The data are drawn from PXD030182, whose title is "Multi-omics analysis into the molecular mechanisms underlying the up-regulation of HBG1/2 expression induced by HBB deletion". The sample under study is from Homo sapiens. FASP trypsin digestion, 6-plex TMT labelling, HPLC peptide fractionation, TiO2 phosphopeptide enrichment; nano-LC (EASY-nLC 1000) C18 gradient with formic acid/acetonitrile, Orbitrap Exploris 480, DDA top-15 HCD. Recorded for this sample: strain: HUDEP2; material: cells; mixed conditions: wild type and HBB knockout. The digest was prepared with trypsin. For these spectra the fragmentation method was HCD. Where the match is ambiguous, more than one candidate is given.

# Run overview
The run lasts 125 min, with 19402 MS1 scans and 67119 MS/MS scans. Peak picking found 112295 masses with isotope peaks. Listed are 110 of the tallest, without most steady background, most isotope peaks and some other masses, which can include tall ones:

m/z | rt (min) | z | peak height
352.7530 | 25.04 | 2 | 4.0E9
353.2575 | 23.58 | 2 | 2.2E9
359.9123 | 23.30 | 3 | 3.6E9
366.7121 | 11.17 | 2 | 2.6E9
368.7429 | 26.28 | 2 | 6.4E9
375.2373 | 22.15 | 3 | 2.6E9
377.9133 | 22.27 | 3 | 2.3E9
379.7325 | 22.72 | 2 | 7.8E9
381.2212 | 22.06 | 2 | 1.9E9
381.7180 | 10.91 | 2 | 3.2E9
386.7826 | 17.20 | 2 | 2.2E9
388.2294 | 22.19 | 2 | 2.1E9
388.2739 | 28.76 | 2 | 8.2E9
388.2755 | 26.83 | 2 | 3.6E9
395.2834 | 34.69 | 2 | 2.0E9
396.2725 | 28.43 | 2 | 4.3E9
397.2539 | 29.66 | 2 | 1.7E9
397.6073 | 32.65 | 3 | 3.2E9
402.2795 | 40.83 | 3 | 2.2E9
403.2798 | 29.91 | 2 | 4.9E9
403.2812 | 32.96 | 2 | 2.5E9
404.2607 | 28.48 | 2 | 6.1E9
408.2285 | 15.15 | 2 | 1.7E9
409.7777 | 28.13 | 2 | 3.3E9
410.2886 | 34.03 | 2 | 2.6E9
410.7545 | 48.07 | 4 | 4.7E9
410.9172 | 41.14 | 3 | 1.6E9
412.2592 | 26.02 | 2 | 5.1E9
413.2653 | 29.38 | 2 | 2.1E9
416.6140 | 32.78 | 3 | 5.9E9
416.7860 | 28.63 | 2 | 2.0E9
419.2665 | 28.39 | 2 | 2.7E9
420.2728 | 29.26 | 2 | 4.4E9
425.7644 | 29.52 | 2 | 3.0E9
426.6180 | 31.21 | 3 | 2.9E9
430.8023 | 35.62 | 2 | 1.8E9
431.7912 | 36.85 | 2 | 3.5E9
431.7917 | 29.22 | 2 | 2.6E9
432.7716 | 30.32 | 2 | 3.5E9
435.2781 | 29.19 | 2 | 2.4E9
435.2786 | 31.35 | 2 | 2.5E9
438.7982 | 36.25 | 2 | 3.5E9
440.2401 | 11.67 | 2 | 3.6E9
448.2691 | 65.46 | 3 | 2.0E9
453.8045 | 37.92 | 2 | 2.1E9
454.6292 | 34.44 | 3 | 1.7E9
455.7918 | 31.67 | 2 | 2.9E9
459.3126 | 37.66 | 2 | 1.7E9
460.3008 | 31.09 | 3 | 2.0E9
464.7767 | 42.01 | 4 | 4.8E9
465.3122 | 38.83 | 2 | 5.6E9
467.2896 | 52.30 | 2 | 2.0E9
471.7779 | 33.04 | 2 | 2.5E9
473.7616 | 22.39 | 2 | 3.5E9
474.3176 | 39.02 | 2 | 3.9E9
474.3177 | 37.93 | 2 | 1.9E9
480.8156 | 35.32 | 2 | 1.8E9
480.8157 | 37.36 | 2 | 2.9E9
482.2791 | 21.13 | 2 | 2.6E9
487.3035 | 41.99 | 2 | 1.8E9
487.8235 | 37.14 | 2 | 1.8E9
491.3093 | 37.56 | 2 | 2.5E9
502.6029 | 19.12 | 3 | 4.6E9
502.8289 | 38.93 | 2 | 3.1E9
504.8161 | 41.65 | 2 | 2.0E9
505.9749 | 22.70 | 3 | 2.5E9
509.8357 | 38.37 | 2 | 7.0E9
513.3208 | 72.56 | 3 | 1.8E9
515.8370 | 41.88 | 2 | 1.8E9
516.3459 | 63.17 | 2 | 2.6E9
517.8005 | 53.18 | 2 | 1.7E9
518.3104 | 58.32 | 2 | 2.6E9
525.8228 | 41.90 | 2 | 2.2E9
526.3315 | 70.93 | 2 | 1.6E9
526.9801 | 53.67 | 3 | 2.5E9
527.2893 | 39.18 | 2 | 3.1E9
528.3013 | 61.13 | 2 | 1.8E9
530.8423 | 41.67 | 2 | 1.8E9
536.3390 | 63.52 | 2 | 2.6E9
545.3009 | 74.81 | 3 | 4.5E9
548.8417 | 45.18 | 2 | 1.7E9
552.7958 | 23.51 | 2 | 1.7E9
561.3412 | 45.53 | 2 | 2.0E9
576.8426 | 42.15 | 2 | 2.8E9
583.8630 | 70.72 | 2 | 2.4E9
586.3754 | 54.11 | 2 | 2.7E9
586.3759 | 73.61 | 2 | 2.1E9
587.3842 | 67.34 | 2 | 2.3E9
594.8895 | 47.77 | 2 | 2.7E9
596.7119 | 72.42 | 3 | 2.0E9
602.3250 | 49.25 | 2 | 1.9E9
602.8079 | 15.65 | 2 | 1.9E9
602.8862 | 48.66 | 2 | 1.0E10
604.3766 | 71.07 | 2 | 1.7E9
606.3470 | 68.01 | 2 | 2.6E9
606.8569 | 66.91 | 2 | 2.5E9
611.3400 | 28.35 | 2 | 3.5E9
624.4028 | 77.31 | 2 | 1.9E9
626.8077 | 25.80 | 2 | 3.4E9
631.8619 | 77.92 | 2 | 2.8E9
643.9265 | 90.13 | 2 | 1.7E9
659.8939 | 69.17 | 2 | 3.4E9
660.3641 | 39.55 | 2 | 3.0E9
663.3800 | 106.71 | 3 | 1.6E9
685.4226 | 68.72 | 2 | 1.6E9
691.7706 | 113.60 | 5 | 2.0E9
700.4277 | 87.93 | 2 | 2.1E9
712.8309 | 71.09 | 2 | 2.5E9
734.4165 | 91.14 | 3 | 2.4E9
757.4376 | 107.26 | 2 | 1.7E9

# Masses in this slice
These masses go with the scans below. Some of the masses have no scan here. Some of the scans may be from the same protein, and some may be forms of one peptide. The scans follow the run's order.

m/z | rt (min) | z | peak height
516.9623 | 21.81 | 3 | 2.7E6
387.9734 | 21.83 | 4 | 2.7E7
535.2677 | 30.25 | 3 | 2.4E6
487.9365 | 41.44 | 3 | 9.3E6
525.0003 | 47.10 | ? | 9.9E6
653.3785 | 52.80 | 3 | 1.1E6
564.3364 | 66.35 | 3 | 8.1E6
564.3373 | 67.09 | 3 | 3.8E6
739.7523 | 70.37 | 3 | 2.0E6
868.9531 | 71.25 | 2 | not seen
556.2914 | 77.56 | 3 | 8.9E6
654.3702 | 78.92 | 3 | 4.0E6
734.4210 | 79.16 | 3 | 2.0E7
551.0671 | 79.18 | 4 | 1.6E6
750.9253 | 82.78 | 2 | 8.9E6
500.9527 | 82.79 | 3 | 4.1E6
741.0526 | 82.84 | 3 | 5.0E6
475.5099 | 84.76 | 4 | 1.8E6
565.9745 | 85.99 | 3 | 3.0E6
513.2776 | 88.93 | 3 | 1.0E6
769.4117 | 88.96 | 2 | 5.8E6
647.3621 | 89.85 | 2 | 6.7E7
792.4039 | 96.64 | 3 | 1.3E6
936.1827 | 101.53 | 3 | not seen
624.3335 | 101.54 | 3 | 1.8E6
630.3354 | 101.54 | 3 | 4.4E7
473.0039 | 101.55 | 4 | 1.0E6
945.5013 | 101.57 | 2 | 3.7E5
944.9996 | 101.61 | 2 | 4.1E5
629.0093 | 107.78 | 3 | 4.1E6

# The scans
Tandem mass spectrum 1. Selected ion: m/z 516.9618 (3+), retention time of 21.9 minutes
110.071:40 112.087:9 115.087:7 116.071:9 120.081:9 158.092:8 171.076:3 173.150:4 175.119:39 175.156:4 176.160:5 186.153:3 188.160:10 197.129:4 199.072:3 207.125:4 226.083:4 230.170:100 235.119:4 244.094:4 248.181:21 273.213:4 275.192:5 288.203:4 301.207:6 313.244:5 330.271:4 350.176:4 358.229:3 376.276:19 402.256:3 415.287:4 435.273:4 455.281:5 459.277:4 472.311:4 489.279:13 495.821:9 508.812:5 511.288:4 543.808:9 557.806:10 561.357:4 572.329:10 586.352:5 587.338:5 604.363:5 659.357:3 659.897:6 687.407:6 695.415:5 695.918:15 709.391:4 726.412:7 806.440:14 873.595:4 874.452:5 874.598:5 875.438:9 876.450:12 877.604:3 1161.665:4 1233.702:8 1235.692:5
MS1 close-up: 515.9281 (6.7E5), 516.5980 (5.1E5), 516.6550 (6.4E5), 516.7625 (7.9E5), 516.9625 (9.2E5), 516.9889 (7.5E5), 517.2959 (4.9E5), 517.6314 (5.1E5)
Peak identities:
| m/z | ion |
|---|---|
| 175.119 | y1 +R |
| 288.203 | y2 +L |
| 435.273 | y3 +F |
| 572.329 | y4 +H |
| 709.391 | y5 +H |
| 806.440 | y6 +P |
| 301.207 | b1 +[TMT6plex]-A |
| 402.256 | b2 +T |
| 459.277 | b3 +G |
| 587.338 | b4 +Q |
| 489.279 | b7++ +RPH |
| 557.806 | b8++ +H |
| 158.092 | y1-NH3 |
| 726.412 | b5-NH3 |
| 273.213 | a1 |
| 511.288 | prec-NH3+++ |
| 110.071 | imm. H |
| 112.087 | imm. R-NH3 |
| 120.081 | imm. F |
| 230.170 | tag ion |
Leading candidate: [TMT6plex]-ATGQRPHHFLR [0.99]
Protein: Tryptophan--tRNA ligase, cytoplasmic (WARS1, P23381)

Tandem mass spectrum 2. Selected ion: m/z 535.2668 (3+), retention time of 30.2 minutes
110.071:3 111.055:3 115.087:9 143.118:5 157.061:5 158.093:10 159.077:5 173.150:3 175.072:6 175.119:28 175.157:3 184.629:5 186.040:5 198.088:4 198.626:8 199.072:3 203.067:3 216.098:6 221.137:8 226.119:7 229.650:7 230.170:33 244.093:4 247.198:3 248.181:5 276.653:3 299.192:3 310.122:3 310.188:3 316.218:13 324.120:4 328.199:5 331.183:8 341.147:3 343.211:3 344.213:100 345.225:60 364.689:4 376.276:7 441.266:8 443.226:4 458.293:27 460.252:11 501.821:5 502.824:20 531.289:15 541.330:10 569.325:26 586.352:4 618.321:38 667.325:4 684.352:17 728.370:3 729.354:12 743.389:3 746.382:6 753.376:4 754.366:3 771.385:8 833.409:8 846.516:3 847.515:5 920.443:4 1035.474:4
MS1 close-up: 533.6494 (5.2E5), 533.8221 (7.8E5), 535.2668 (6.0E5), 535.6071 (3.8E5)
Peak identities:
| m/z | ion |
|---|---|
| 175.119 | y1 +R |
| 345.225 | y3 +GL |
| 460.252 | y4 +D |
| 531.289 | y5 +A |
| 618.321 | y6 +S |
| 746.382 | y7 +Q |
| 833.409 | y8 +S |
| 920.443 | y9 +S |
| 1035.474 | y10 +N[Deamidated] |
| 344.213 | b1 +[TMT6plex]-N |
| 441.266 | b2 +P |
| 569.325 | b3 +Q |
| 684.352 | b4 +N[Deamidated] |
| 771.385 | b5 +S |
| 158.093 | y1-NH3 |
| 328.199 | y3-NH3 |
| 443.226 | y4-NH3 |
| 728.370 | y7-H2O |
| 729.354 | y7-NH3 |
| 364.689 | y7-H2O++ |
| 667.325 | b4-NH3 |
| 753.376 | b5-H2O |
| 316.218 | a1 |
| 541.330 | a3 |
| 743.389 | a5 |
| 157.061 | int. SS-H2O |
| 159.077 | int. SA |
| 175.072 | int. SS |
| 198.088 | int. SQ-H2O |
| 203.067 | int. N[Deamidated]S |
| 216.098 | int. SQ |
| 226.119 | int. PQ |
| 244.093 | int. QN[Deamidated] |
| 341.147 | int. PQN[Deamidated] |
| 230.170 | tag ion |
Leading candidate: [TMT6plex]-NPQN[Deamidated]SSQSADGLR [0.99]
Protein: Splicing factor U2AF 35 kDa subunit (U2AF1, Q01081)

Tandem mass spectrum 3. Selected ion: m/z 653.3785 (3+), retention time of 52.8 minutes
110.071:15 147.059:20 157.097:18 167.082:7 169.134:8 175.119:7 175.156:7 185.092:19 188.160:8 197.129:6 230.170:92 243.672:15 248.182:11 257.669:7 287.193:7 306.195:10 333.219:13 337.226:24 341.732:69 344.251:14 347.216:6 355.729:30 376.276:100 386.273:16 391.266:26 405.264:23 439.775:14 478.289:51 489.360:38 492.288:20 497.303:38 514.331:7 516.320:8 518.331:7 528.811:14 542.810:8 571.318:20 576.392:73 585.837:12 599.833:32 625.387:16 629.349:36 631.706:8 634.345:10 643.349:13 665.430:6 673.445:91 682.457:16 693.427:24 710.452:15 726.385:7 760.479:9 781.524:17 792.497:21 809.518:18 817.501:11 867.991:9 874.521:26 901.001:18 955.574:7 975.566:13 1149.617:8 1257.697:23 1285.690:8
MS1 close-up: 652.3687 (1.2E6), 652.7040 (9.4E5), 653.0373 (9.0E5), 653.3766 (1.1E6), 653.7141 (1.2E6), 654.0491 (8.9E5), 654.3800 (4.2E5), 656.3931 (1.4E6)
Peak identities:
| m/z | ion |
|---|---|
| 376.276 | y1 +K[+229.1629] |
| 489.360 | y2 +I |
| 576.392 | y3 +S |
| 673.445 | y4 +P |
| 337.226 | y4++ |
| 760.479 | y5 +S |
| 817.501 | y6 +G |
| 874.521 | y7 +G |
| 975.566 | y8 +T |
| 1149.617 | y9 +C[+71.0371] |
| 386.273 | b1 +[+229.1629]-R |
| 514.331 | b2 +Q |
| 257.669 | b2++ |
| 306.195 | b3++ +P |
| 710.452 | b4 +V |
| 355.729 | b4++ |
| 809.518 | b5 +V |
| 405.264 | b5++ |
| 492.288 | b6++ +C[+71.0371] |
| 542.810 | b7++ +T |
| 571.318 | b8++ +G |
| 599.833 | b9++ +G |
| 1285.690 | b10 +S |
| 643.349 | b10++ |
| 497.303 | b2-NH3 |
| 693.427 | b4-NH3 |
| 347.216 | b4-NH3++ |
| 792.497 | b5-NH3 |
| 634.345 | b10-H2O++ |
| 726.385 | b12-H2O++ |
| 682.457 | a4 |
| 781.524 | a5 |
| 1257.697 | a10 |
| 157.097 | int. SP-CO |
| 167.082 | int. SP-H2O |
| 169.134 | int. PV-CO |
| 185.092 | int. SP |
| 197.129 | int. PV |
| 230.170 | tag ion |
Leading candidate: [+229.1629]-RQPVVC[+71.0371]TGGSPSIK[+229.1629] [0.90]
Protein: Mismatch repair endonuclease PMS2 (PMS2, P54278)

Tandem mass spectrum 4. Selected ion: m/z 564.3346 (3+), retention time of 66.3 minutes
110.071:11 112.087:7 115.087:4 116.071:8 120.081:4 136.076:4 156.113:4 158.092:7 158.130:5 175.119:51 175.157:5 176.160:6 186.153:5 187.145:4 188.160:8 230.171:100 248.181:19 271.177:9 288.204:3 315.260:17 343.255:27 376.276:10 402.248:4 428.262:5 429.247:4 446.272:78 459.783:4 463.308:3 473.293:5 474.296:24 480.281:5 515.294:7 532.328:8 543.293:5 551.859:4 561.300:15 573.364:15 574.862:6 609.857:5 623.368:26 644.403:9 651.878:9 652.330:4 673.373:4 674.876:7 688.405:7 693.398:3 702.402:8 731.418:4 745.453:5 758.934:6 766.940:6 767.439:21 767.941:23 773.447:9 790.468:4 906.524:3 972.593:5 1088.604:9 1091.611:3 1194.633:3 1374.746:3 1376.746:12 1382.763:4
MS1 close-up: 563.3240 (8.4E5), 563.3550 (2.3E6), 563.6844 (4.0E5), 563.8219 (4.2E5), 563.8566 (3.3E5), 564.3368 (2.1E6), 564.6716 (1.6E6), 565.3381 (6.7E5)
Peak identities:
| m/z | ion |
|---|---|
| 175.119 | y1 +R |
| 288.204 | y2 +I |
| 446.272 | y4 +GT |
| 561.300 | y5 +N[Deamidated] |
| 459.783 | y6++ +K[TMT6plex] |
| 674.876 | y10++ |
| 343.255 | b1 +[TMT6plex]-L |
| 474.296 | b2 +M |
| 573.364 | b3 +V |
| 644.403 | b4 +A |
| 773.447 | b5 +E |
| 623.368 | b7++ +K[TMT6plex]N[Deamidated] |
| 651.878 | b8++ +G |
| 702.402 | b9++ +T |
| 158.092 | y1-NH3 |
| 271.177 | y2-NH3 |
| 428.262 | y4-H2O |
| 429.247 | y4-NH3 |
| 543.293 | y5-H2O |
| 515.294 | y7-H2O++ |
| 693.398 | b9-H2O++ |
| 315.260 | a1 |
| 745.453 | a5 |
| 473.293 | int. K[TMT6plex]N[Deamidated] |
| 673.373 | int. AEK[TMT6plex]N[Deamidated] |
| 112.087 | imm. R-NH3 |
| 230.171 | tag ion |
Leading candidate: [TMT6plex]-LMVAEK[TMT6plex]N[Deamidated]GTIR [0.99]
Protein: Nucleoporin Nup37 (NUP37, Q8NFH4)

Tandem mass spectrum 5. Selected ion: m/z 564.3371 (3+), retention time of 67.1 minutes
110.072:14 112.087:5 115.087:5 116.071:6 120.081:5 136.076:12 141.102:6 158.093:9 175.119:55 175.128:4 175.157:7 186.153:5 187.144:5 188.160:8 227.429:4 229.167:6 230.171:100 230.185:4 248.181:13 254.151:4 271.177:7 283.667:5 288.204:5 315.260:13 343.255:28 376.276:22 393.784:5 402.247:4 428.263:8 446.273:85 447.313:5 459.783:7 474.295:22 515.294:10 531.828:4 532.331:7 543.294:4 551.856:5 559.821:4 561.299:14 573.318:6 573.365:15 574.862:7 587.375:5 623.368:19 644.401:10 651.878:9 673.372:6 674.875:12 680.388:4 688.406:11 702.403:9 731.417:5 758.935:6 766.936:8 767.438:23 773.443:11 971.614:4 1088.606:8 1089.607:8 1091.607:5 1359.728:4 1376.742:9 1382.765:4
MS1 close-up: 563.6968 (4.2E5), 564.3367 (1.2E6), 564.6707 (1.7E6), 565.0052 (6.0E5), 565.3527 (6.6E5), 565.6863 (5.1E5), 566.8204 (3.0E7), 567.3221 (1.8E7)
The same precursor as scan 4. Shared peaks include that scan's b8++, b9++, y1, y2, y4, y5, y6++ and y10++.
Peak identities:
| m/z | ion |
|---|---|
| 175.119 | y1 +R |
| 288.204 | y2 +I |
| 446.273 | y4 +GT |
| 561.299 | y5 +N[Deamidated] |
| 459.783 | y6++ +K[TMT6plex] |
| 559.821 | y8++ +AE |
| 674.875 | y10++ +MV |
| 343.255 | b1 +[TMT6plex]-L |
| 474.295 | b2 +M |
| 573.365 | b3 +V |
| 644.401 | b4 +A |
| 773.443 | b5 +E |
| 623.368 | b7++ +K[TMT6plex]N[Deamidated] |
| 651.878 | b8++ +G |
| 702.403 | b9++ +T |
| 158.093 | y1-NH3 |
| 271.177 | y2-NH3 |
| 428.263 | y4-H2O |
| 543.294 | y5-H2O |
| 515.294 | y7-H2O++ |
| 315.260 | a1 |
| 673.372 | int. AEK[TMT6plex]N[Deamidated] |
| 112.087 | imm. R-NH3 |
| 230.171 | tag ion |
Leading candidate: [TMT6plex]-LMVAEK[TMT6plex]N[Deamidated]GTIR [0.99]
Protein: Nucleoporin Nup37 (NUP37, Q8NFH4)

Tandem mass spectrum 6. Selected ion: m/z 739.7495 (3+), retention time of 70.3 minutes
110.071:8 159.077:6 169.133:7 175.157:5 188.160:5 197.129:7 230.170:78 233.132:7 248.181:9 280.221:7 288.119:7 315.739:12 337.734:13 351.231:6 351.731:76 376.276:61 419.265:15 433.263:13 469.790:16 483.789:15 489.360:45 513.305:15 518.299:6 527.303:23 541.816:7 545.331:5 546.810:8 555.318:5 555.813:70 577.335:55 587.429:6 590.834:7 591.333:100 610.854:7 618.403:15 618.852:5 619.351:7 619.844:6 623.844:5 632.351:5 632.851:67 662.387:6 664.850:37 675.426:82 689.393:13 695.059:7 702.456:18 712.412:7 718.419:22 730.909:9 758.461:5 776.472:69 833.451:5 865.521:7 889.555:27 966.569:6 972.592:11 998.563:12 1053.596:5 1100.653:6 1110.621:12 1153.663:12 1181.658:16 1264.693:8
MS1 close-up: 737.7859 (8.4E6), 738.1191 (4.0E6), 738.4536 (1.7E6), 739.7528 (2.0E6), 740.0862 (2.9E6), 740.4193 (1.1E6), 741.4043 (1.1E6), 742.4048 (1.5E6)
Peak identities:
| m/z | ion |
|---|---|
| 376.276 | y1 +K[TMT6plex] |
| 489.360 | y2 +L |
| 618.403 | y3 +E |
| 675.426 | y4 +G |
| 776.472 | y5 +T |
| 889.555 | y6 +L |
| 587.429 | b1 +[TMT6plex]-K[TMT6plex] |
| 702.456 | b2 +D |
| 351.731 | b2++ |
| 865.521 | b3 +Y |
| 433.263 | b3++ |
| 966.569 | b4 +T |
| 483.789 | b4++ |
| 1053.596 | b5 +S |
| 527.303 | b5++ |
| 1110.621 | b6 +G |
| 555.813 | b6++ |
| 1181.658 | b7 +A |
| 591.333 | b7++ |
| 664.850 | b8++ +M[Oxidation] |
| 758.461 | y5-H2O |
| 972.592 | y7-CH4SO |
| 1100.653 | y9-CH4SO |
| 518.299 | b5-H2O++ |
| 546.810 | b6-H2O++ |
| 1264.693 | b8-CH4SO |
| 1153.663 | a7 |
| 718.419 | prec-CH4SO+++ |
| 159.077 | int. TG |
| 288.119 | int. TGE |
| 230.170 | tag ion |
Leading candidate: [TMT6plex]-K[TMT6plex]DYTSGAM[Oxidation]LTGELK[TMT6plex] [0.99]
Protein: Tryptophan--tRNA ligase, cytoplasmic (WARS1, P23381)

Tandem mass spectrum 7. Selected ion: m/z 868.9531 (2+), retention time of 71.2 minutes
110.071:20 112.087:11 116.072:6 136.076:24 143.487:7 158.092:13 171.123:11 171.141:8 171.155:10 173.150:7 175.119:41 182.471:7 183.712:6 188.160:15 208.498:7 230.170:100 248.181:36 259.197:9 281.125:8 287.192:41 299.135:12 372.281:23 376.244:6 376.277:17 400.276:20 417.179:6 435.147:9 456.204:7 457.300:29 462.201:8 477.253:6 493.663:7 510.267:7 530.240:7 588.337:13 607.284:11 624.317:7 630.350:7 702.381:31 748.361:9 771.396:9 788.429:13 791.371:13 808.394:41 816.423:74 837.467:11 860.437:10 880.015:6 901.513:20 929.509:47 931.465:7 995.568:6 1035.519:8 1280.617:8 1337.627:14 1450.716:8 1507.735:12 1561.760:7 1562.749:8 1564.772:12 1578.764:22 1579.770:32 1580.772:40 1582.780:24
Peak identities:
| m/z | ion |
|---|---|
| 175.119 | y1 +R |
| 510.267 | y4 +YTA |
| 624.317 | y5 +N |
| 808.394 | y7 +PS |
| 1035.519 | y9 +NL |
| 1280.617 | y11 +MN |
| 1337.627 | y12 +G |
| 1450.716 | y13 +L |
| 287.192 | b1 +[TMT6plex]-G |
| 400.276 | b2 +L |
| 457.300 | b3 +G |
| 588.337 | b4 +M |
| 702.381 | b5 +N |
| 816.423 | b6 +N |
| 929.509 | b7 +L |
| 158.092 | y1-NH3 |
| 607.284 | y5-NH3 |
| 791.371 | y7-NH3 |
| 259.197 | a1 |
| 372.281 | a2 |
| 788.429 | a6 |
| 901.513 | a7 |
| 860.437 | prec-NH3++ |
| 281.125 | int. PSN-H2O |
| 299.135 | int. PSN |
| 462.201 | int. PSNY |
| 112.087 | imm. R-NH3 |
| 136.076 | imm. Y |
| 230.170 | tag ion |
Leading candidate: [TMT6plex]-GLGMNNLPSNYTAR [0.99]
Protein: DNA-binding protein RFX7 (RFX7, Q2KHR2)

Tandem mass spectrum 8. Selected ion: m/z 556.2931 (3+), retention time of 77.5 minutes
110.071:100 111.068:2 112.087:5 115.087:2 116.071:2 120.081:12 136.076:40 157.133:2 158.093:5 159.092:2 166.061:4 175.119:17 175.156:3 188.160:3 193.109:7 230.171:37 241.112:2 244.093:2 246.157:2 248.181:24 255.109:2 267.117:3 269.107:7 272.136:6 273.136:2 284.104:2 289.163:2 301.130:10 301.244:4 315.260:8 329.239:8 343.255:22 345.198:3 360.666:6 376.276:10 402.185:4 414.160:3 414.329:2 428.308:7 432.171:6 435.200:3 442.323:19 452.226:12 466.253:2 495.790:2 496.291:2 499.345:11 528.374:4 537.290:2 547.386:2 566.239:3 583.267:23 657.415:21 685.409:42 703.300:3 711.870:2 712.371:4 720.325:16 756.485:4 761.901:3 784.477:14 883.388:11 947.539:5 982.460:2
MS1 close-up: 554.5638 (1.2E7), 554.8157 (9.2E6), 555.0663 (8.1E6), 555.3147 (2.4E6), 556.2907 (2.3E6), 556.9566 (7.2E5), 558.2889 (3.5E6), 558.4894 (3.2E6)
Peak identities:
| m/z | ion |
|---|---|
| 175.119 | y1 +R |
| 289.163 | y2 +N |
| 452.226 | y3 +Y |
| 583.267 | y4 +M |
| 720.325 | y5 +H |
| 360.666 | y5++ |
| 883.388 | y6 +Y |
| 982.460 | y7 +V |
| 343.255 | b1 +[TMT6plex]-L |
| 442.323 | b2 +V |
| 685.409 | b4 +NE |
| 784.477 | b5 +V |
| 947.539 | b6 +Y |
| 158.093 | y1-NH3 |
| 272.136 | y2-NH3 |
| 435.200 | y3-NH3 |
| 566.239 | y4-NH3 |
| 703.300 | y5-NH3 |
| 315.260 | a1 |
| 414.329 | a2 |
| 528.374 | a3 |
| 657.415 | a4 |
| 756.485 | a5 |
| 241.112 | int. HM-CO |
| 244.093 | int. NE |
| 269.107 | int. HM |
| 273.136 | int. YH-CO |
| 301.130 | int. YH |
| 432.171 | int. YHM |
| 110.071 | imm. H |
| 112.087 | imm. R-NH3 |
| 136.076 | imm. Y |
| 230.171 | tag ion |
Leading candidate: [TMT6plex]-LVNEVYHMYNR [0.99]
Protein: Mismatch repair endonuclease PMS2 (PMS2, P54278)

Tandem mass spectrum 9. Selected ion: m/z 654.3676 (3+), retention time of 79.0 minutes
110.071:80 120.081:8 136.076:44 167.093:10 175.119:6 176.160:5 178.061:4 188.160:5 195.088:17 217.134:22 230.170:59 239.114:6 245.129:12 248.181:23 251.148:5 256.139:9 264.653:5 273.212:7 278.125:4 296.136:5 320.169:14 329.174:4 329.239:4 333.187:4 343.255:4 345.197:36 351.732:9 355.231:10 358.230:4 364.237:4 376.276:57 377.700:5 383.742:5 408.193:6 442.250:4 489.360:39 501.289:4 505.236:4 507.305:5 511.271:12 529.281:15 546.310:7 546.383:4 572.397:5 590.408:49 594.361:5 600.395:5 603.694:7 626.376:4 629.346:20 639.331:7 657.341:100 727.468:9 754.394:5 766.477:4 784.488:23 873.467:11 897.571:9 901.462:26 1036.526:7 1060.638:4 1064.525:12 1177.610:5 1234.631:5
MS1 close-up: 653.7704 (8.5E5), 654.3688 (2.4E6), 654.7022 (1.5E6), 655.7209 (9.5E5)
Peak identities:
| m/z | ion |
|---|---|
| 376.276 | y1 +K[TMT6plex] |
| 489.360 | y2 +I |
| 590.408 | y3 +T |
| 727.468 | y4 +H |
| 364.237 | y4++ |
| 784.488 | y5 +G |
| 897.571 | y6 +L |
| 1060.638 | y7 +Y |
| 345.197 | b1 +[TMT6plex]-D |
| 442.250 | b2 +P |
| 529.281 | b3 +S |
| 657.341 | b4 +Q |
| 754.394 | b5 +P |
| 901.462 | b6 +F |
| 1064.525 | b7 +Y |
| 1177.610 | b8 +L |
| 1234.631 | b9 +G |
| 572.397 | y3-H2O |
| 355.231 | y4-H2O++ |
| 766.477 | y5-H2O |
| 383.742 | y5-H2O++ |
| 511.271 | b3-H2O |
| 639.331 | b4-H2O |
| 501.289 | a3 |
| 629.346 | a4 |
| 873.467 | a6 |
| 1036.526 | a7 |
| 167.093 | int. GH-CO |
| 195.088 | int. GH |
| 217.134 | int. PF-CO |
| 239.114 | int. HT |
| 245.129 | int. PF |
| 278.125 | int. GHT-H2O |
| 296.136 | int. GHT |
| 408.193 | int. PFY |
| 110.071 | imm. H |
| 120.081 | imm. F |
| 136.076 | imm. Y |
| 230.170 | tag ion |
Leading candidate: [TMT6plex]-DPSQPFYLGHTIK[TMT6plex] [0.99]
Protein: C1GALT1-specific chaperone 1 (C1GALT1C1, Q96EU7)

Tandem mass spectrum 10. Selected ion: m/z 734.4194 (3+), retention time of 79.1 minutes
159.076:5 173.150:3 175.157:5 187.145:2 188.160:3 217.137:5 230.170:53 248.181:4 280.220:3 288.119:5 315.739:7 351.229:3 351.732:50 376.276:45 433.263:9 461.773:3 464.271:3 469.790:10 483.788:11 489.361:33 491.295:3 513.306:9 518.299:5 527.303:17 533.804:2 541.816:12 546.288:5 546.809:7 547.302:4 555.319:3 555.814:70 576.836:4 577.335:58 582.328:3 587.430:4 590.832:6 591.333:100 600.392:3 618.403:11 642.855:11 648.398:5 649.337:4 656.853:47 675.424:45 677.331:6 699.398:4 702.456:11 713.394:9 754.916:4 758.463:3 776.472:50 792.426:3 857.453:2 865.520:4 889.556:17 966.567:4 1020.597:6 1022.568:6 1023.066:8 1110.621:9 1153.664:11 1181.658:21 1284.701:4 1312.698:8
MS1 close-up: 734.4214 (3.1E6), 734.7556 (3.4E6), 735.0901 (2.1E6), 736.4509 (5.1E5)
Against scan 6, the neutral mass is about 15.99 Da lighter. Shared peaks include that scan's b7, b7++, y1, y2, y3, y4, y5 and y6. Shifted by that mass, divided by the ion's charge: that scan's b8++ to 656.853.
Peak identities:
| m/z | ion |
|---|---|
| 376.276 | y1 +K[TMT6plex] |
| 489.361 | y2 +L |
| 618.403 | y3 +E |
| 675.424 | y4 +G |
| 776.472 | y5 +T |
| 889.556 | y6 +L |
| 1020.597 | y7 +M |
| 587.430 | b1 +[TMT6plex]-K[TMT6plex] |
| 702.456 | b2 +D |
| 351.732 | b2++ |
| 865.520 | b3 +Y |
| 433.263 | b3++ |
| 966.567 | b4 +T |
| 483.788 | b4++ |
| 527.303 | b5++ +S |
| 1110.621 | b6 +G |
| 555.814 | b6++ |
| 1181.658 | b7 +A |
| 591.333 | b7++ |
| 1312.698 | b8 +M |
| 656.853 | b8++ |
| 713.394 | b9++ +L |
| 792.426 | b11++ +TG |
| 600.392 | y3-H2O |
| 758.463 | y5-H2O |
| 518.299 | b5-H2O++ |
| 546.809 | b6-H2O++ |
| 547.302 | b6-NH3++ |
| 582.328 | b7-H2O++ |
| 754.916 | b10-H2O++ |
| 1153.664 | a7 |
| 1284.701 | a8 |
| 159.076 | int. TG |
| 288.119 | int. TGE |
| 230.170 | tag ion |
Leading candidate: [TMT6plex]-K[TMT6plex]DYTSGAMLTGELK[TMT6plex] [0.99]
Protein: Tryptophan--tRNA ligase, cytoplasmic (WARS1, P23381)

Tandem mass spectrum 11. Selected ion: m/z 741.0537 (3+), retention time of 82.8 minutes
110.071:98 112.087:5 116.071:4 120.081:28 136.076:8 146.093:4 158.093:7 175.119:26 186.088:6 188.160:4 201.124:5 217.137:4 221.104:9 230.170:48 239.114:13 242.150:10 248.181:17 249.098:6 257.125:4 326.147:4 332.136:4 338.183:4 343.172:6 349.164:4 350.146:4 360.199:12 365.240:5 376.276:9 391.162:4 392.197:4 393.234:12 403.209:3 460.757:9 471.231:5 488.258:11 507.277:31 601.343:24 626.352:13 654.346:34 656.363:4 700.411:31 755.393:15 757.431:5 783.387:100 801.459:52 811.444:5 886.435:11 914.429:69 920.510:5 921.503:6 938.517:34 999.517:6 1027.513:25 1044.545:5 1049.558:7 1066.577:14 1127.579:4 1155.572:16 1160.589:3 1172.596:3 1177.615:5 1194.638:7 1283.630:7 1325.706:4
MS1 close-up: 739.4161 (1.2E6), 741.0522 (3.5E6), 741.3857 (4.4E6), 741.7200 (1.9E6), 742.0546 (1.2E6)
Peak identities:
| m/z | ion |
|---|---|
| 175.119 | y1 +R |
| 360.199 | y3 +GQ |
| 488.258 | y4 +Q |
| 601.343 | y5 +L |
| 700.411 | y6 +V |
| 801.459 | y7 +T |
| 938.517 | y8 +H |
| 1066.577 | y9 +Q |
| 1194.638 | y10 +Q |
| 393.234 | b1 +[TMT6plex]-Y |
| 507.277 | b2 +N |
| 654.346 | b3 +F |
| 783.387 | b4 +E |
| 914.429 | b5 +M |
| 1027.513 | b6 +L |
| 1155.572 | b7 +Q |
| 1283.630 | b8 +Q |
| 158.093 | y1-NH3 |
| 343.172 | y3-NH3 |
| 471.231 | y4-NH3 |
| 920.510 | y8-H2O |
| 460.757 | y8-H2O++ |
| 1049.558 | y9-NH3 |
| 1177.615 | y10-NH3 |
| 365.240 | a1 |
| 626.352 | a3 |
| 755.393 | a4 |
| 886.435 | a5 |
| 999.517 | a6 |
| 1127.579 | a7 |
| 186.088 | int. QG |
| 201.124 | int. TV |
| 221.104 | int. HT-H2O |
| 239.114 | int. HT |
| 242.150 | int. LQ |
| 257.125 | int. QQ |
| 338.183 | int. HTV |
| 391.162 | int. NFE |
| 110.071 | imm. H |
| 112.087 | imm. R-NH3 |
| 120.081 | imm. F |
| 136.076 | imm. Y |
| 230.170 | tag ion |
Leading candidate: [TMT6plex]-YNFEMLQQHTVLQGQR [0.99]
Protein: Mismatch repair endonuclease PMS2 (PMS2, P54278)

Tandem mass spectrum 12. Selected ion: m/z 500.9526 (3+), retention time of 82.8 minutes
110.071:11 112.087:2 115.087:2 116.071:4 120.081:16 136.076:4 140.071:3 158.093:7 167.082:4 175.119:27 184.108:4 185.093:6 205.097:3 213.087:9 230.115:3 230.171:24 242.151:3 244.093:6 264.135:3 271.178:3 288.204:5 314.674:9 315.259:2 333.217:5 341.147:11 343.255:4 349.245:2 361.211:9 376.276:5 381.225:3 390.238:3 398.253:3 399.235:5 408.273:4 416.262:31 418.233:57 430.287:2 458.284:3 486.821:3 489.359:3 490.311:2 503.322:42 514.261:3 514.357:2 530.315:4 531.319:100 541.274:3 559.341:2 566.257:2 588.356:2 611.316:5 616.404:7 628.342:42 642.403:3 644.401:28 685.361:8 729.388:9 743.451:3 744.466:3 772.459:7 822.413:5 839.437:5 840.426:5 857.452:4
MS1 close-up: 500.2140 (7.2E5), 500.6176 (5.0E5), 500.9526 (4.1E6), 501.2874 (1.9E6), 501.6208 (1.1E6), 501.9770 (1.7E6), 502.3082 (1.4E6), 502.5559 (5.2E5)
Peak identities:
| m/z | ion |
|---|---|
| 175.119 | y1 +R |
| 288.204 | y2 +L |
| 416.262 | y3 +Q |
| 628.342 | y5 +PD |
| 314.674 | y5++ |
| 729.388 | y6 +T |
| 857.452 | y7 +Q |
| 361.211 | b1 +[TMT6plex]-M |
| 418.233 | b2 +G |
| 531.319 | b3 +L |
| 644.401 | b4 +I |
| 772.459 | b5 +Q |
| 158.093 | y1-NH3 |
| 271.178 | y2-NH3 |
| 398.253 | y3-H2O |
| 399.235 | y3-NH3 |
| 514.261 | y4-NH3 |
| 611.316 | y5-NH3 |
| 839.437 | y7-H2O |
| 840.426 | y7-NH3 |
| 333.217 | a1 |
| 390.238 | a2 |
| 503.322 | a3 |
| 616.404 | a4 |
| 744.466 | a5 |
| 185.093 | int. PD-CO |
| 213.087 | int. PD |
| 230.115 | int. QT |
| 242.151 | int. IQ |
| 244.093 | int. DQ |
| 341.147 | int. PDQ |
| 112.087 | imm. R-NH3 |
| 230.171 | tag ion |
Leading candidate: [TMT6plex]-MGLIQTPDQLR [0.99]
Protein: Tyrosine-protein phosphatase non-receptor type 2 (PTPN2, P17706)

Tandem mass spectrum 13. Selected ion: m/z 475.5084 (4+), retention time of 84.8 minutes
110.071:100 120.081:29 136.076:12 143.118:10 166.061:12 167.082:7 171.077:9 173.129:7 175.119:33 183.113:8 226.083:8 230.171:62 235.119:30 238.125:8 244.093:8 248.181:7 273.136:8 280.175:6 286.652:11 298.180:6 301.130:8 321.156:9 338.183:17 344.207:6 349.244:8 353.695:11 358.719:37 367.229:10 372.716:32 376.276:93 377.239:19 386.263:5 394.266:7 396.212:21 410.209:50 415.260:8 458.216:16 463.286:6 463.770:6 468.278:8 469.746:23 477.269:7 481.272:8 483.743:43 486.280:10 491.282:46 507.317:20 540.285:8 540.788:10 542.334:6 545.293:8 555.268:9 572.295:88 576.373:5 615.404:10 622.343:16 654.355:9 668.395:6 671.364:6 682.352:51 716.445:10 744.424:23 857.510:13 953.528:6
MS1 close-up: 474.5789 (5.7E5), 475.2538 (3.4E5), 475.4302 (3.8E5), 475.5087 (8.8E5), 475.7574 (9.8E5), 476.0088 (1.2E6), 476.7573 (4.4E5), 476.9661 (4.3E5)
Peak identities:
| m/z | ion |
|---|---|
| 175.119 | y1 +R |
| 338.183 | y2 +Y |
| 238.125 | y3++ +H |
| 572.295 | y4 +P |
| 286.652 | y4++ |
| 671.364 | y5 +V |
| 377.239 | b1 +[TMT6plex]-F |
| 491.282 | b2 +N |
| 744.424 | b5 +LT[Dehydrated]G |
| 857.510 | b6 +L |
| 321.156 | y2-NH3 |
| 458.216 | y3-NH3 |
| 555.268 | y4-NH3 |
| 349.244 | a1 |
| 463.286 | a2 |
| 576.373 | a3 |
| 110.071 | imm. H |
| 120.081 | imm. F |
| 136.076 | imm. Y |
| 230.171 | tag ion |
Leading candidate: [TMT6plex]-FNLT[Dehydrated]GLNEQVPHYR [0.85]
Protein: Casein kinase II subunit beta (CSNK2B, P67870)

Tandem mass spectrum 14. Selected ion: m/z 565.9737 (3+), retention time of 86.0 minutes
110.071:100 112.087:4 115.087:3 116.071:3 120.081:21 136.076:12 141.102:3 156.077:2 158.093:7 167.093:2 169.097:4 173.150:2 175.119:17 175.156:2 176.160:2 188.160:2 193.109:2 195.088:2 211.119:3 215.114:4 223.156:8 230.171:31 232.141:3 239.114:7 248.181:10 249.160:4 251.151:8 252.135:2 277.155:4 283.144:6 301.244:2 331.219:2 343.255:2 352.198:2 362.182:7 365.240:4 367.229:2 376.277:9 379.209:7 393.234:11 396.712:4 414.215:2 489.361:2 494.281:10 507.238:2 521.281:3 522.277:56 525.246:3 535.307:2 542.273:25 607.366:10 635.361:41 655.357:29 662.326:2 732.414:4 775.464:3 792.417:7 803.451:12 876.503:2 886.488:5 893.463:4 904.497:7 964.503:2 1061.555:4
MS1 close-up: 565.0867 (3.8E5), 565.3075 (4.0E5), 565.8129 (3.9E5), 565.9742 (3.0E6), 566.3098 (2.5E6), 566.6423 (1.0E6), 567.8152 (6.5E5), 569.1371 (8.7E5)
Peak identities:
| m/z | ion |
|---|---|
| 175.119 | y1 +R |
| 232.141 | y2 +G |
| 379.209 | y3 +F |
| 542.273 | y4 +Y |
| 655.357 | y5 +L |
| 792.417 | y6 +H |
| 396.712 | y6++ |
| 893.463 | y7 +T |
| 964.503 | y8 +A |
| 1061.555 | y9 +P |
| 393.234 | b1 +[TMT6plex]-Y |
| 522.277 | b2 +E |
| 635.361 | b3 +I |
| 732.414 | b4 +P |
| 803.451 | b5 +A |
| 904.497 | b6 +T |
| 521.281 | b7++ +H |
| 158.093 | y1-NH3 |
| 215.114 | y2-NH3 |
| 362.182 | y3-NH3 |
| 525.246 | y4-NH3 |
| 886.488 | b6-H2O |
| 365.240 | a1 |
| 494.281 | a2 |
| 607.366 | a3 |
| 876.503 | a6 |
| 141.102 | int. PA-CO |
| 169.097 | int. PA |
| 211.119 | int. TH-CO |
| 223.156 | int. HL-CO |
| 239.114 | int. TH |
| 249.160 | int. LY-CO |
| 251.151 | int. HL |
| 277.155 | int. LY |
| 352.198 | int. THL |
| 414.215 | int. HLY |
| 110.071 | imm. H |
| 112.087 | imm. R-NH3 |
| 120.081 | imm. F |
| 136.076 | imm. Y |
| 230.171 | tag ion |
Leading candidate: [TMT6plex]-YEIPATHLYFGR [0.99]
Protein: F-box/LRR-repeat protein 3 (FBXL3, Q9UKT7)

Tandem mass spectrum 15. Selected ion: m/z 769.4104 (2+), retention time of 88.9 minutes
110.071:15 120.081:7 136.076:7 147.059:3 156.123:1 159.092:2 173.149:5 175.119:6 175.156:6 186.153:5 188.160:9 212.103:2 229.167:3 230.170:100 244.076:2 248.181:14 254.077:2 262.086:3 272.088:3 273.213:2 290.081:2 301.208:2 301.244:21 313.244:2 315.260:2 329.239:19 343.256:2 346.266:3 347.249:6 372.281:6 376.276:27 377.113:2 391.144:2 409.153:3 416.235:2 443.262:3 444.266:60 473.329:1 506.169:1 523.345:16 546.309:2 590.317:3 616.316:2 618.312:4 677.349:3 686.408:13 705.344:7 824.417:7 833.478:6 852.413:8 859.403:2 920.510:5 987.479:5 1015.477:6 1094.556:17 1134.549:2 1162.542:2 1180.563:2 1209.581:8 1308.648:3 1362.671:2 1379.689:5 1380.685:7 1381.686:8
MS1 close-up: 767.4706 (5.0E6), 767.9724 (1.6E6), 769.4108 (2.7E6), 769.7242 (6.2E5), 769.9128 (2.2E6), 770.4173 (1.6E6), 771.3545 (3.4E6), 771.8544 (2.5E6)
Peak identities:
| m/z | ion |
|---|---|
| 376.276 | y1 +K[+229.1629] |
| 523.345 | y2 +F |
| 686.408 | y3 +Y |
| 833.478 | y4 +F |
| 920.510 | y5 +S |
| 1094.556 | y6 +C[+71.0371] |
| 1209.581 | y7 +N[+0.9840] |
| 329.239 | b1 +[+229.1629]-V |
| 444.266 | b2 +N[+0.9840] |
| 618.312 | b3 +C[+71.0371] |
| 705.344 | b4 +S |
| 852.413 | b5 +F |
| 1015.477 | b6 +Y |
| 1162.542 | b7 +F |
| 301.244 | a1 |
| 590.317 | a3 |
| 677.349 | a4 |
| 824.417 | a5 |
| 987.479 | a6 |
| 1134.549 | a7 |
| 244.076 | int. C[+71.0371]S-H2O |
| 262.086 | int. C[+71.0371]S |
| 290.081 | int. N[+0.9840]C[+71.0371] |
| 377.113 | int. N[+0.9840]C[+71.0371]S |
| 391.144 | int. C[+71.0371]SF-H2O |
| 409.153 | int. C[+71.0371]SF |
| 120.081 | imm. F |
| 136.076 | imm. Y |
| 230.170 | tag ion |
Leading candidate: [+229.1629]-VN[+0.9840]C[+71.0371]SFYFK[+229.1629] [0.90]
Protein: Splicing factor U2AF 35 kDa subunit (U2AF1, Q01081) (or a close relative)

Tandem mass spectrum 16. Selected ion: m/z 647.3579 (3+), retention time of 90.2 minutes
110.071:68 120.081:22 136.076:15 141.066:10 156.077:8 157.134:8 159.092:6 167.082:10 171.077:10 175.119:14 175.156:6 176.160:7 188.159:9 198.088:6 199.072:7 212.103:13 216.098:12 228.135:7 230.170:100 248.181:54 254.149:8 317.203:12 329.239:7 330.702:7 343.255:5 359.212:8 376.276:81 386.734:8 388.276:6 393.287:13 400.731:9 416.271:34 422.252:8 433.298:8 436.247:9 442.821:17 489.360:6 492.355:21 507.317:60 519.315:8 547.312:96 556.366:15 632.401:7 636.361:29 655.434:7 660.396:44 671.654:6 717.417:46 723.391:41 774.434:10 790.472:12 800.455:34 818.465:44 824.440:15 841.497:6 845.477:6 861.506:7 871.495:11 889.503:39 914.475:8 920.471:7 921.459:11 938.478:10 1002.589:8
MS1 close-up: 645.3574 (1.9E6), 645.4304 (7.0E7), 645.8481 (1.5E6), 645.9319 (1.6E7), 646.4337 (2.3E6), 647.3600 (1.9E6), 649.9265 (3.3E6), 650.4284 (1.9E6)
Peak identities:
| m/z | ion |
|---|---|
| 376.276 | y1 +K[TMT6plex] |
| 507.317 | y2 +M |
| 636.361 | y3 +E |
| 723.391 | y4 +S |
| 824.440 | y5 +T |
| 938.478 | y6 +N |
| 317.203 | b1 +[TMT6plex]-S |
| 416.271 | b2 +V |
| 547.312 | b3 +M |
| 660.396 | b4 +I |
| 717.417 | b5 +G |
| 818.465 | b6 +T |
| 889.503 | b7 +A |
| 1002.589 | b8 +L |
| 920.471 | y6-H2O |
| 921.459 | y6-NH3 |
| 800.455 | b6-H2O |
| 871.495 | b7-H2O |
| 388.276 | a2 |
| 519.315 | a3 |
| 632.401 | a4 |
| 790.472 | a6 |
| 861.506 | a7 |
| 198.088 | int. NT-H2O |
| 216.098 | int. NT |
| 228.135 | int. LN |
| 230.170 | tag ion |
Leading candidate: [TMT6plex]-SVMIGTALNTSEMK[TMT6plex] [0.99]
Protein: Mismatch repair endonuclease PMS2 (PMS2, P54278)

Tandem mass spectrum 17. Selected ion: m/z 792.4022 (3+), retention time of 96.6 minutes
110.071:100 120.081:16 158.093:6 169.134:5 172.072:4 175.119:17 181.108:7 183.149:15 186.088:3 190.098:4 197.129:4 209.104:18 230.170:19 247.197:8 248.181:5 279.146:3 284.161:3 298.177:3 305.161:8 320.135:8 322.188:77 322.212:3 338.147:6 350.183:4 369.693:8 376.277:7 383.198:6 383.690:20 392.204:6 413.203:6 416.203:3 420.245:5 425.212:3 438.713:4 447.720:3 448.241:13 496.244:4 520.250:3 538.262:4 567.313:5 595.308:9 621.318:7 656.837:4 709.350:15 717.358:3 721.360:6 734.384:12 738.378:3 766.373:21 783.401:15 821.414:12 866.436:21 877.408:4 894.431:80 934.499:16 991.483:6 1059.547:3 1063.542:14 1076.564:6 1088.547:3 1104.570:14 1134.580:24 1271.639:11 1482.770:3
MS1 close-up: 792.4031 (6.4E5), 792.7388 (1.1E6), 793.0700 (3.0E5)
Peak identities:
| m/z | ion |
|---|---|
| 175.119 | y1 +R |
| 322.188 | y2 +F |
| 538.262 | y4 +TD |
| 734.384 | y6 +PV |
| 821.414 | y7 +S |
| 934.499 | y8 +L |
| 1063.542 | y9 +E |
| 1134.580 | y10 +A |
| 1271.639 | y11 +H |
| 448.241 | b1 +[TMT6plex]-W[Dioxidation] |
| 595.308 | b2 +F |
| 709.350 | b3 +N |
| 766.373 | b4 +G |
| 894.431 | b5 +Q |
| 991.483 | b6 +P |
| 1104.570 | b7 +I |
| 621.318 | b8++ +H |
| 656.837 | b9++ +A |
| 721.360 | b10++ +E |
| 158.093 | y1-NH3 |
| 305.161 | y2-NH3 |
| 520.250 | y4-H2O |
| 717.358 | y6-NH3 |
| 877.408 | b5-NH3 |
| 420.245 | a1 |
| 567.313 | a2 |
| 738.378 | a4 |
| 866.436 | a5 |
| 169.134 | int. PV-CO |
| 172.072 | int. NG |
| 181.108 | int. HA-CO |
| 186.088 | int. GQ |
| 197.129 | int. PV |
| 209.104 | int. HA |
| 284.161 | int. SPV |
| 298.177 | int. LSP |
| 320.135 | int. HAE-H2O |
| 338.147 | int. HAE |
| 413.203 | int. PVTD |
| 110.071 | imm. H |
| 120.081 | imm. F |
| 230.170 | tag ion |
Leading candidate: [TMT6plex]-W[Dioxidation]FNGQPIHAELSPVTDFR [0.90]
Protein: Splicing factor U2AF 35 kDa subunit (U2AF1, Q01081)

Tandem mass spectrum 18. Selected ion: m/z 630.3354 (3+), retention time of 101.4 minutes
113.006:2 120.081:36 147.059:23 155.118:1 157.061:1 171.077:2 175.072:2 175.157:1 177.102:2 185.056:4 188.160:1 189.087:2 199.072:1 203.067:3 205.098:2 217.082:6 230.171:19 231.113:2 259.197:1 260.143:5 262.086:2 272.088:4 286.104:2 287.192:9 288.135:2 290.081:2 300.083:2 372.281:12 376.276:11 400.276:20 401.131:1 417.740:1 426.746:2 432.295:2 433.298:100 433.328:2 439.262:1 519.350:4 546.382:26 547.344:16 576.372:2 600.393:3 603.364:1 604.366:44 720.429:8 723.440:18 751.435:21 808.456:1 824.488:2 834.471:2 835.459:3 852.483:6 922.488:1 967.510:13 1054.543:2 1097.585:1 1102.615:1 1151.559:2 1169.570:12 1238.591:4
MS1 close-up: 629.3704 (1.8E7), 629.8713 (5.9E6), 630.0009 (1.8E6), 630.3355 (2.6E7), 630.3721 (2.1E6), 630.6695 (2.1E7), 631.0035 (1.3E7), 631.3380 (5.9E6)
Peak identities:
| m/z | ion |
|---|---|
| 376.276 | y1 +K[+229.1629] |
| 433.298 | y2 +G |
| 546.382 | y3 +I |
| 720.429 | y4 +C[+71.0371] |
| 835.459 | y5 +D |
| 922.488 | y6 +S |
| 287.192 | b1 +[+229.1629]-G |
| 400.276 | b2 +I |
| 547.344 | b3 +F |
| 604.366 | b4 +G |
| 751.435 | b5 +F |
| 852.483 | b6 +T |
| 967.510 | b7 +D |
| 1054.543 | b8 +S |
| 1169.570 | b9 +D |
| 834.471 | b6-H2O |
| 1151.559 | b9-H2O |
| 259.197 | a1 |
| 372.281 | a2 |
| 519.350 | a3 |
| 576.372 | a4 |
| 723.440 | a5 |
| 824.488 | a6 |
| 175.072 | int. DS-CO |
| 177.102 | int. FG-CO |
| 185.056 | int. DS-H2O |
| 189.087 | int. TD-CO |
| 199.072 | int. TD-H2O |
| 203.067 | int. DS |
| 205.098 | int. FG |
| 217.082 | int. TD |
| 262.086 | int. DC[+71.0371]-CO |
| 290.081 | int. DC[+71.0371] |
| 120.081 | imm. F |
| 230.171 | tag ion |
Leading candidate: [+229.1629]-GIFGFTDSDC[+71.0371]IGK[+229.1629] [0.90]
Protein: Tryptophan--tRNA ligase, cytoplasmic (WARS1, P23381)

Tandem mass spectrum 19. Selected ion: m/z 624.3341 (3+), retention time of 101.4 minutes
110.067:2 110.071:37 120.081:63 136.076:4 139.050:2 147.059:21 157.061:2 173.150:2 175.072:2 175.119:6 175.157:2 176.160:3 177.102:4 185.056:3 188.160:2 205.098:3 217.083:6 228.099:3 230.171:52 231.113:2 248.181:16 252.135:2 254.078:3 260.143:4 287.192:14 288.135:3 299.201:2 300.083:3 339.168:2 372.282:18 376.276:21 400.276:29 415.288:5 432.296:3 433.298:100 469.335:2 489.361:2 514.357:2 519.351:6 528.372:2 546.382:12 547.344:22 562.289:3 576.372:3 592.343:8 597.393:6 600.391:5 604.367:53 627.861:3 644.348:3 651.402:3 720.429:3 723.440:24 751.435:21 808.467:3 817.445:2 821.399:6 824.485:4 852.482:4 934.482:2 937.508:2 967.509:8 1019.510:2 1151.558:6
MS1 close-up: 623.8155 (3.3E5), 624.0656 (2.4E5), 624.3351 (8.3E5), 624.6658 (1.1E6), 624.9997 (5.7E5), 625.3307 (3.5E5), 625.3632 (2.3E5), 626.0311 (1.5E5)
Peak identities:
| m/z | ion |
|---|---|
| 376.276 | y1 +K[+229.1629] |
| 433.298 | y2 +G |
| 546.382 | y3 +I |
| 720.429 | y4 +C[+71.0371] |
| 817.445 | y5 +D[-18.0106] |
| 1019.510 | y7 +DS |
| 287.192 | b1 +[+229.1629]-G |
| 400.276 | b2 +I |
| 547.344 | b3 +F |
| 604.367 | b4 +G |
| 751.435 | b5 +F |
| 852.482 | b6 +T |
| 967.509 | b7 +D |
| 1151.558 | b9 +SD[-18.0106] |
| 415.288 | y2-H2O |
| 528.372 | y3-H2O |
| 372.282 | a2 |
| 519.351 | a3 |
| 576.372 | a4 |
| 723.440 | a5 |
| 824.485 | a6 |
| 157.061 | int. SD[-18.0106]-CO |
| 177.102 | int. FG-CO |
| 185.056 | int. SD[-18.0106] |
| 205.098 | int. FG |
| 217.083 | int. TD |
| 260.143 | int. C[+71.0371]I-CO |
| 288.135 | int. C[+71.0371]I |
| 300.083 | int. DSD[-18.0106] |
| 120.081 | imm. F |
| 230.171 | tag ion |
Leading candidate: [+229.1629]-GIFGFTDSD[-18.0106]C[+71.0371]IGK[+229.1629] [0.30] / [+229.1629]-GIFGFTDS[-18.0106]DC[+71.0371]IGK[+229.1629] [0.10]
Too few site-determining ions to place the modification firmly.
Protein: Tryptophan--tRNA ligase, cytoplasmic (WARS1, P23381), if the peptide is right

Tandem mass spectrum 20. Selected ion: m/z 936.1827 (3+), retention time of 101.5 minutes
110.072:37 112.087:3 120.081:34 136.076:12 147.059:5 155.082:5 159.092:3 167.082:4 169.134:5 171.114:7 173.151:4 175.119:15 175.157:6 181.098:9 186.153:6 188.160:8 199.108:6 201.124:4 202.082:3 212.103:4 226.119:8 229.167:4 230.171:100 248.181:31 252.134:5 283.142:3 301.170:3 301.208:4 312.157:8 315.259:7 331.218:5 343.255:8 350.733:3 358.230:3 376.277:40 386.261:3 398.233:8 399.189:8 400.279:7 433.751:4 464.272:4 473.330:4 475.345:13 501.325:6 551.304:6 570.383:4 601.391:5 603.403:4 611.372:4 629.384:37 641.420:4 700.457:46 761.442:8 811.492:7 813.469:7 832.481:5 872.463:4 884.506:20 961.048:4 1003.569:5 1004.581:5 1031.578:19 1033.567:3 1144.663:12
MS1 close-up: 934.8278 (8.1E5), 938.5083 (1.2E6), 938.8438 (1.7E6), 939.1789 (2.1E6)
Peak identities:
| m/z | ion |
|---|---|
| 376.277 | y1 +K[TMT6plex] |
| 475.345 | y2 +V |
| 603.403 | y3 +Q |
| 700.457 | y4 +P |
| 350.733 | y4++ |
| 400.279 | b2 +[TMT6plex]-GI |
| 501.325 | b3 +T |
| 629.384 | b4 +Q |
| 813.469 | b6 +PS |
| 884.506 | b7 +A |
| 1031.578 | b8 +F |
| 1144.663 | b9 +I |
| 811.492 | y5-NH3 |
| 611.372 | b4-H2O |
| 473.330 | a3 |
| 601.391 | a4 |
| 399.189 | int. PTAE |
| 120.081 | imm. F |
| 230.171 | tag ion |
Leading candidate: [TMT6plex]-GITQPSAFIPTAESNSFQPQVK[TMT6plex] as its M+1 isotope [0.98]
Protein: DNA-binding protein RFX7 (RFX7, Q2KHR2)

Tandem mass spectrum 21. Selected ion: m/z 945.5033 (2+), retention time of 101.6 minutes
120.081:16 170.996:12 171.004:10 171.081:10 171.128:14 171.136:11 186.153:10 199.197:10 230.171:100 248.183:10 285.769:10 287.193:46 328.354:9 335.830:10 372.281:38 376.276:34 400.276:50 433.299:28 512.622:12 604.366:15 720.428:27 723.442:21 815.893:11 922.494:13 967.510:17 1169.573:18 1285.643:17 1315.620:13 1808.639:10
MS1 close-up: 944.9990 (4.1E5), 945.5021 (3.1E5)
Peak identities:
| m/z | ion |
|---|---|
| 376.276 | y1 +K[+229.1629] |
| 433.299 | y2 +G |
| 720.428 | y4 +C[+71.0371]I |
| 922.494 | y6 +SD |
| 1285.643 | y9 +FTD |
| 287.193 | b1 +[+229.1629]-G |
| 400.276 | b2 +I |
| 604.366 | b4 +FG |
| 967.510 | b7 +FTD |
| 1169.573 | b9 +SD |
| 372.281 | a2 |
| 120.081 | imm. F |
| 230.171 | tag ion |
Leading candidate: [+229.1629]-GIFGFTDSDC[+71.0371]IGK[+229.1629] as its M+1 isotope [0.90]
Protein: Tryptophan--tRNA ligase, cytoplasmic (WARS1, P23381)

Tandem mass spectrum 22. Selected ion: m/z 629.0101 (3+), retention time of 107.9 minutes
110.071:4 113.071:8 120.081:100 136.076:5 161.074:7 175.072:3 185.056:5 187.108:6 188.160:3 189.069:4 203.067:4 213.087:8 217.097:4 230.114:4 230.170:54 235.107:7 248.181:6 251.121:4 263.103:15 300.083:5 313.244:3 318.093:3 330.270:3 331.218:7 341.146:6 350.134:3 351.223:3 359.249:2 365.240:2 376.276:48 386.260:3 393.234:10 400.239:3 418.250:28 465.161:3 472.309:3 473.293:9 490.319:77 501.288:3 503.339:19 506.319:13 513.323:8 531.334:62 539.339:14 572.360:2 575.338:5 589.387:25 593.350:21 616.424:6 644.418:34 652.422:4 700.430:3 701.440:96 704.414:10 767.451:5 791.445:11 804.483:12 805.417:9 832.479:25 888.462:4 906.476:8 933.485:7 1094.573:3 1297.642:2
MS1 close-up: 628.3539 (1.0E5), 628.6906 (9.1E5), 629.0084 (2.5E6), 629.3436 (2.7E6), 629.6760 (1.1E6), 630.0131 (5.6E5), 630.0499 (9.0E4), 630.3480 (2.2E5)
Peak identities:
| m/z | ion |
|---|---|
| 376.276 | y1 +K[TMT6plex] |
| 490.319 | y2 +N |
| 589.387 | y3 +V |
| 704.414 | y4 +D |
| 791.445 | y5 +S |
| 906.476 | y6 +D |
| 331.218 | b1 +[TMT6plex]-T |
| 418.250 | b2 +S |
| 531.334 | b3 +L |
| 644.418 | b4 +I |
| 701.440 | b5 +G |
| 832.479 | b6 +M |
| 1094.573 | b8 +FD |
| 359.249 | y1-NH3 |
| 472.309 | y2-H2O |
| 473.293 | y2-NH3 |
| 572.360 | y3-NH3 |
| 888.462 | y6-H2O |
| 400.239 | b2-H2O |
| 513.323 | b3-H2O |
| 503.339 | a3 |
| 616.424 | a4 |
| 804.483 | a6 |
| 161.074 | int. GM-CO |
| 175.072 | int. DS-CO |
| 185.056 | int. DS-H2O |
| 189.069 | int. GM |
| 203.067 | int. DS |
| 235.107 | int. FD-CO |
| 263.103 | int. FD |
| 300.083 | int. DSD-H2O |
| 318.093 | int. DSD |
| 350.134 | int. FDS |
| 465.161 | int. FDSD |
| 120.081 | imm. F |
| 230.170 | tag ion |
Leading candidate: [TMT6plex]-TSLIGMFDSDVNK[TMT6plex] [0.99]
Protein: Mismatch repair endonuclease PMS2 (PMS2, P54278)
Likely also present: [TMT6plex]-YISPDQLADLYK[TMT6plex], charge 3, m/z 628.69; its peaks: b2 506.319, y2 539.339, b3 593.350, y3 652.422, y4 767.451, b6 933.485

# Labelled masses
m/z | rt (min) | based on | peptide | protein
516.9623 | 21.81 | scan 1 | [TMT6plex]-ATGQRPHHFLR | WARS1
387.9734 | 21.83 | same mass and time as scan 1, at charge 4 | [TMT6plex]-ATGQRPHHFLR | WARS1
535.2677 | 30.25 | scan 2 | [TMT6plex]-NPQN[Deamidated]SSQSADGLR | U2AF1
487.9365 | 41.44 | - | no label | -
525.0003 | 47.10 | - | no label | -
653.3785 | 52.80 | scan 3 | [+229.1629]-RQPVVC[+71.0371]TGGSPSIK[+229.1629] | PMS2
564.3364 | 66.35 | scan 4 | [TMT6plex]-LMVAEK[TMT6plex]N[Deamidated]GTIR | NUP37
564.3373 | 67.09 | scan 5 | [TMT6plex]-LMVAEK[TMT6plex]N[Deamidated]GTIR | NUP37
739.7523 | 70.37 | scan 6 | [TMT6plex]-K[TMT6plex]DYTSGAM[Oxidation]LTGELK[TMT6plex] | WARS1
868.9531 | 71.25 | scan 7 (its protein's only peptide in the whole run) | [TMT6plex]-GLGMNNLPSNYTAR | RFX7 (rests on one peptide)
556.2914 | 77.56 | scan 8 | [TMT6plex]-LVNEVYHMYNR | PMS2
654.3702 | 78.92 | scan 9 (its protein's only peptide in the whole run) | [TMT6plex]-DPSQPFYLGHTIK[TMT6plex] | C1GALT1C1 (rests on one peptide)
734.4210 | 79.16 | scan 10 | [TMT6plex]-K[TMT6plex]DYTSGAMLTGELK[TMT6plex] | WARS1
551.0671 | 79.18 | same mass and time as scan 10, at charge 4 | [TMT6plex]-K[TMT6plex]DYTSGAMLTGELK[TMT6plex] | WARS1
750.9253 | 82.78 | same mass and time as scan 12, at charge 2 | [TMT6plex]-MGLIQTPDQLR | PTPN2
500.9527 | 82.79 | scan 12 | [TMT6plex]-MGLIQTPDQLR | PTPN2
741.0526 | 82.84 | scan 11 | [TMT6plex]-YNFEMLQQHTVLQGQR | PMS2
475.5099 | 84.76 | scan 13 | [TMT6plex]-FNLT[Dehydrated]GLNEQVPHYR | CSNK2B
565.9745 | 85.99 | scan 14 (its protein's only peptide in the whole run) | [TMT6plex]-YEIPATHLYFGR | FBXL3 (rests on one peptide)
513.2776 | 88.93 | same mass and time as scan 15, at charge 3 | [+229.1629]-VN[+0.9840]C[+71.0371]SFYFK[+229.1629] | U2AF1 (or a close relative)
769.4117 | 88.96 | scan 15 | [+229.1629]-VN[+0.9840]C[+71.0371]SFYFK[+229.1629] | U2AF1 (or a close relative)
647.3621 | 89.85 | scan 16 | [TMT6plex]-SVMIGTALNTSEMK[TMT6plex] | PMS2
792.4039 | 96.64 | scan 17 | [TMT6plex]-W[Dioxidation]FNGQPIHAELSPVTDFR | U2AF1
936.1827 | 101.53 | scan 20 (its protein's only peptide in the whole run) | [TMT6plex]-GITQPSAFIPTAESNSFQPQVK[TMT6plex] as its M+1 isotope | RFX7 (rests on one peptide)
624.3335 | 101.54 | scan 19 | [+229.1629]-GIFGFTDSD[-18.0106]C[+71.0371]IGK[+229.1629] (only a guess) | WARS1, if the peptide is right
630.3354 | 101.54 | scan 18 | [+229.1629]-GIFGFTDSDC[+71.0371]IGK[+229.1629] | WARS1
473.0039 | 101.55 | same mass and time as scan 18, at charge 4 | [+229.1629]-GIFGFTDSDC[+71.0371]IGK[+229.1629] | WARS1
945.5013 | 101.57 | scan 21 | [+229.1629]-GIFGFTDSDC[+71.0371]IGK[+229.1629] as its M+1 isotope | WARS1
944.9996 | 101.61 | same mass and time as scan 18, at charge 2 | [+229.1629]-GIFGFTDSDC[+71.0371]IGK[+229.1629] | WARS1
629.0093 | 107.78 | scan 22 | [TMT6plex]-TSLIGMFDSDVNK[TMT6plex] | PMS2

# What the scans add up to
- Scans 1, 6, 10, 18 and 21: 3 peptides of Tryptophan--tRNA ligase, cytoplasmic (WARS1, P23381). These scans cover residues 123-133, 265-277 and 418-431 of its 471 residues. Scan 19 may belong here too.
- Scans 2, 15 and 17: 3 peptides of Splicing factor U2AF 35 kDa subunit (U2AF1, Q01081). These scans cover residues 16-23, 54-66 and 134-151 of its 240 residues. 1 of the peptides could also come from a close relative.
- Scans 3, 8, 11, 16 and 22: 5 peptides of Mismatch repair endonuclease PMS2 (PMS2, P54278). These scans cover residues 211-224, 305-315, 357-369, 707-722 and 815-828 of its 862 residues.
- Scans 7 and 20: 2 peptides of DNA-binding protein RFX7 (RFX7, Q2KHR2). These scans cover residues 274-295 and 1267-1280 of its 1460 residues.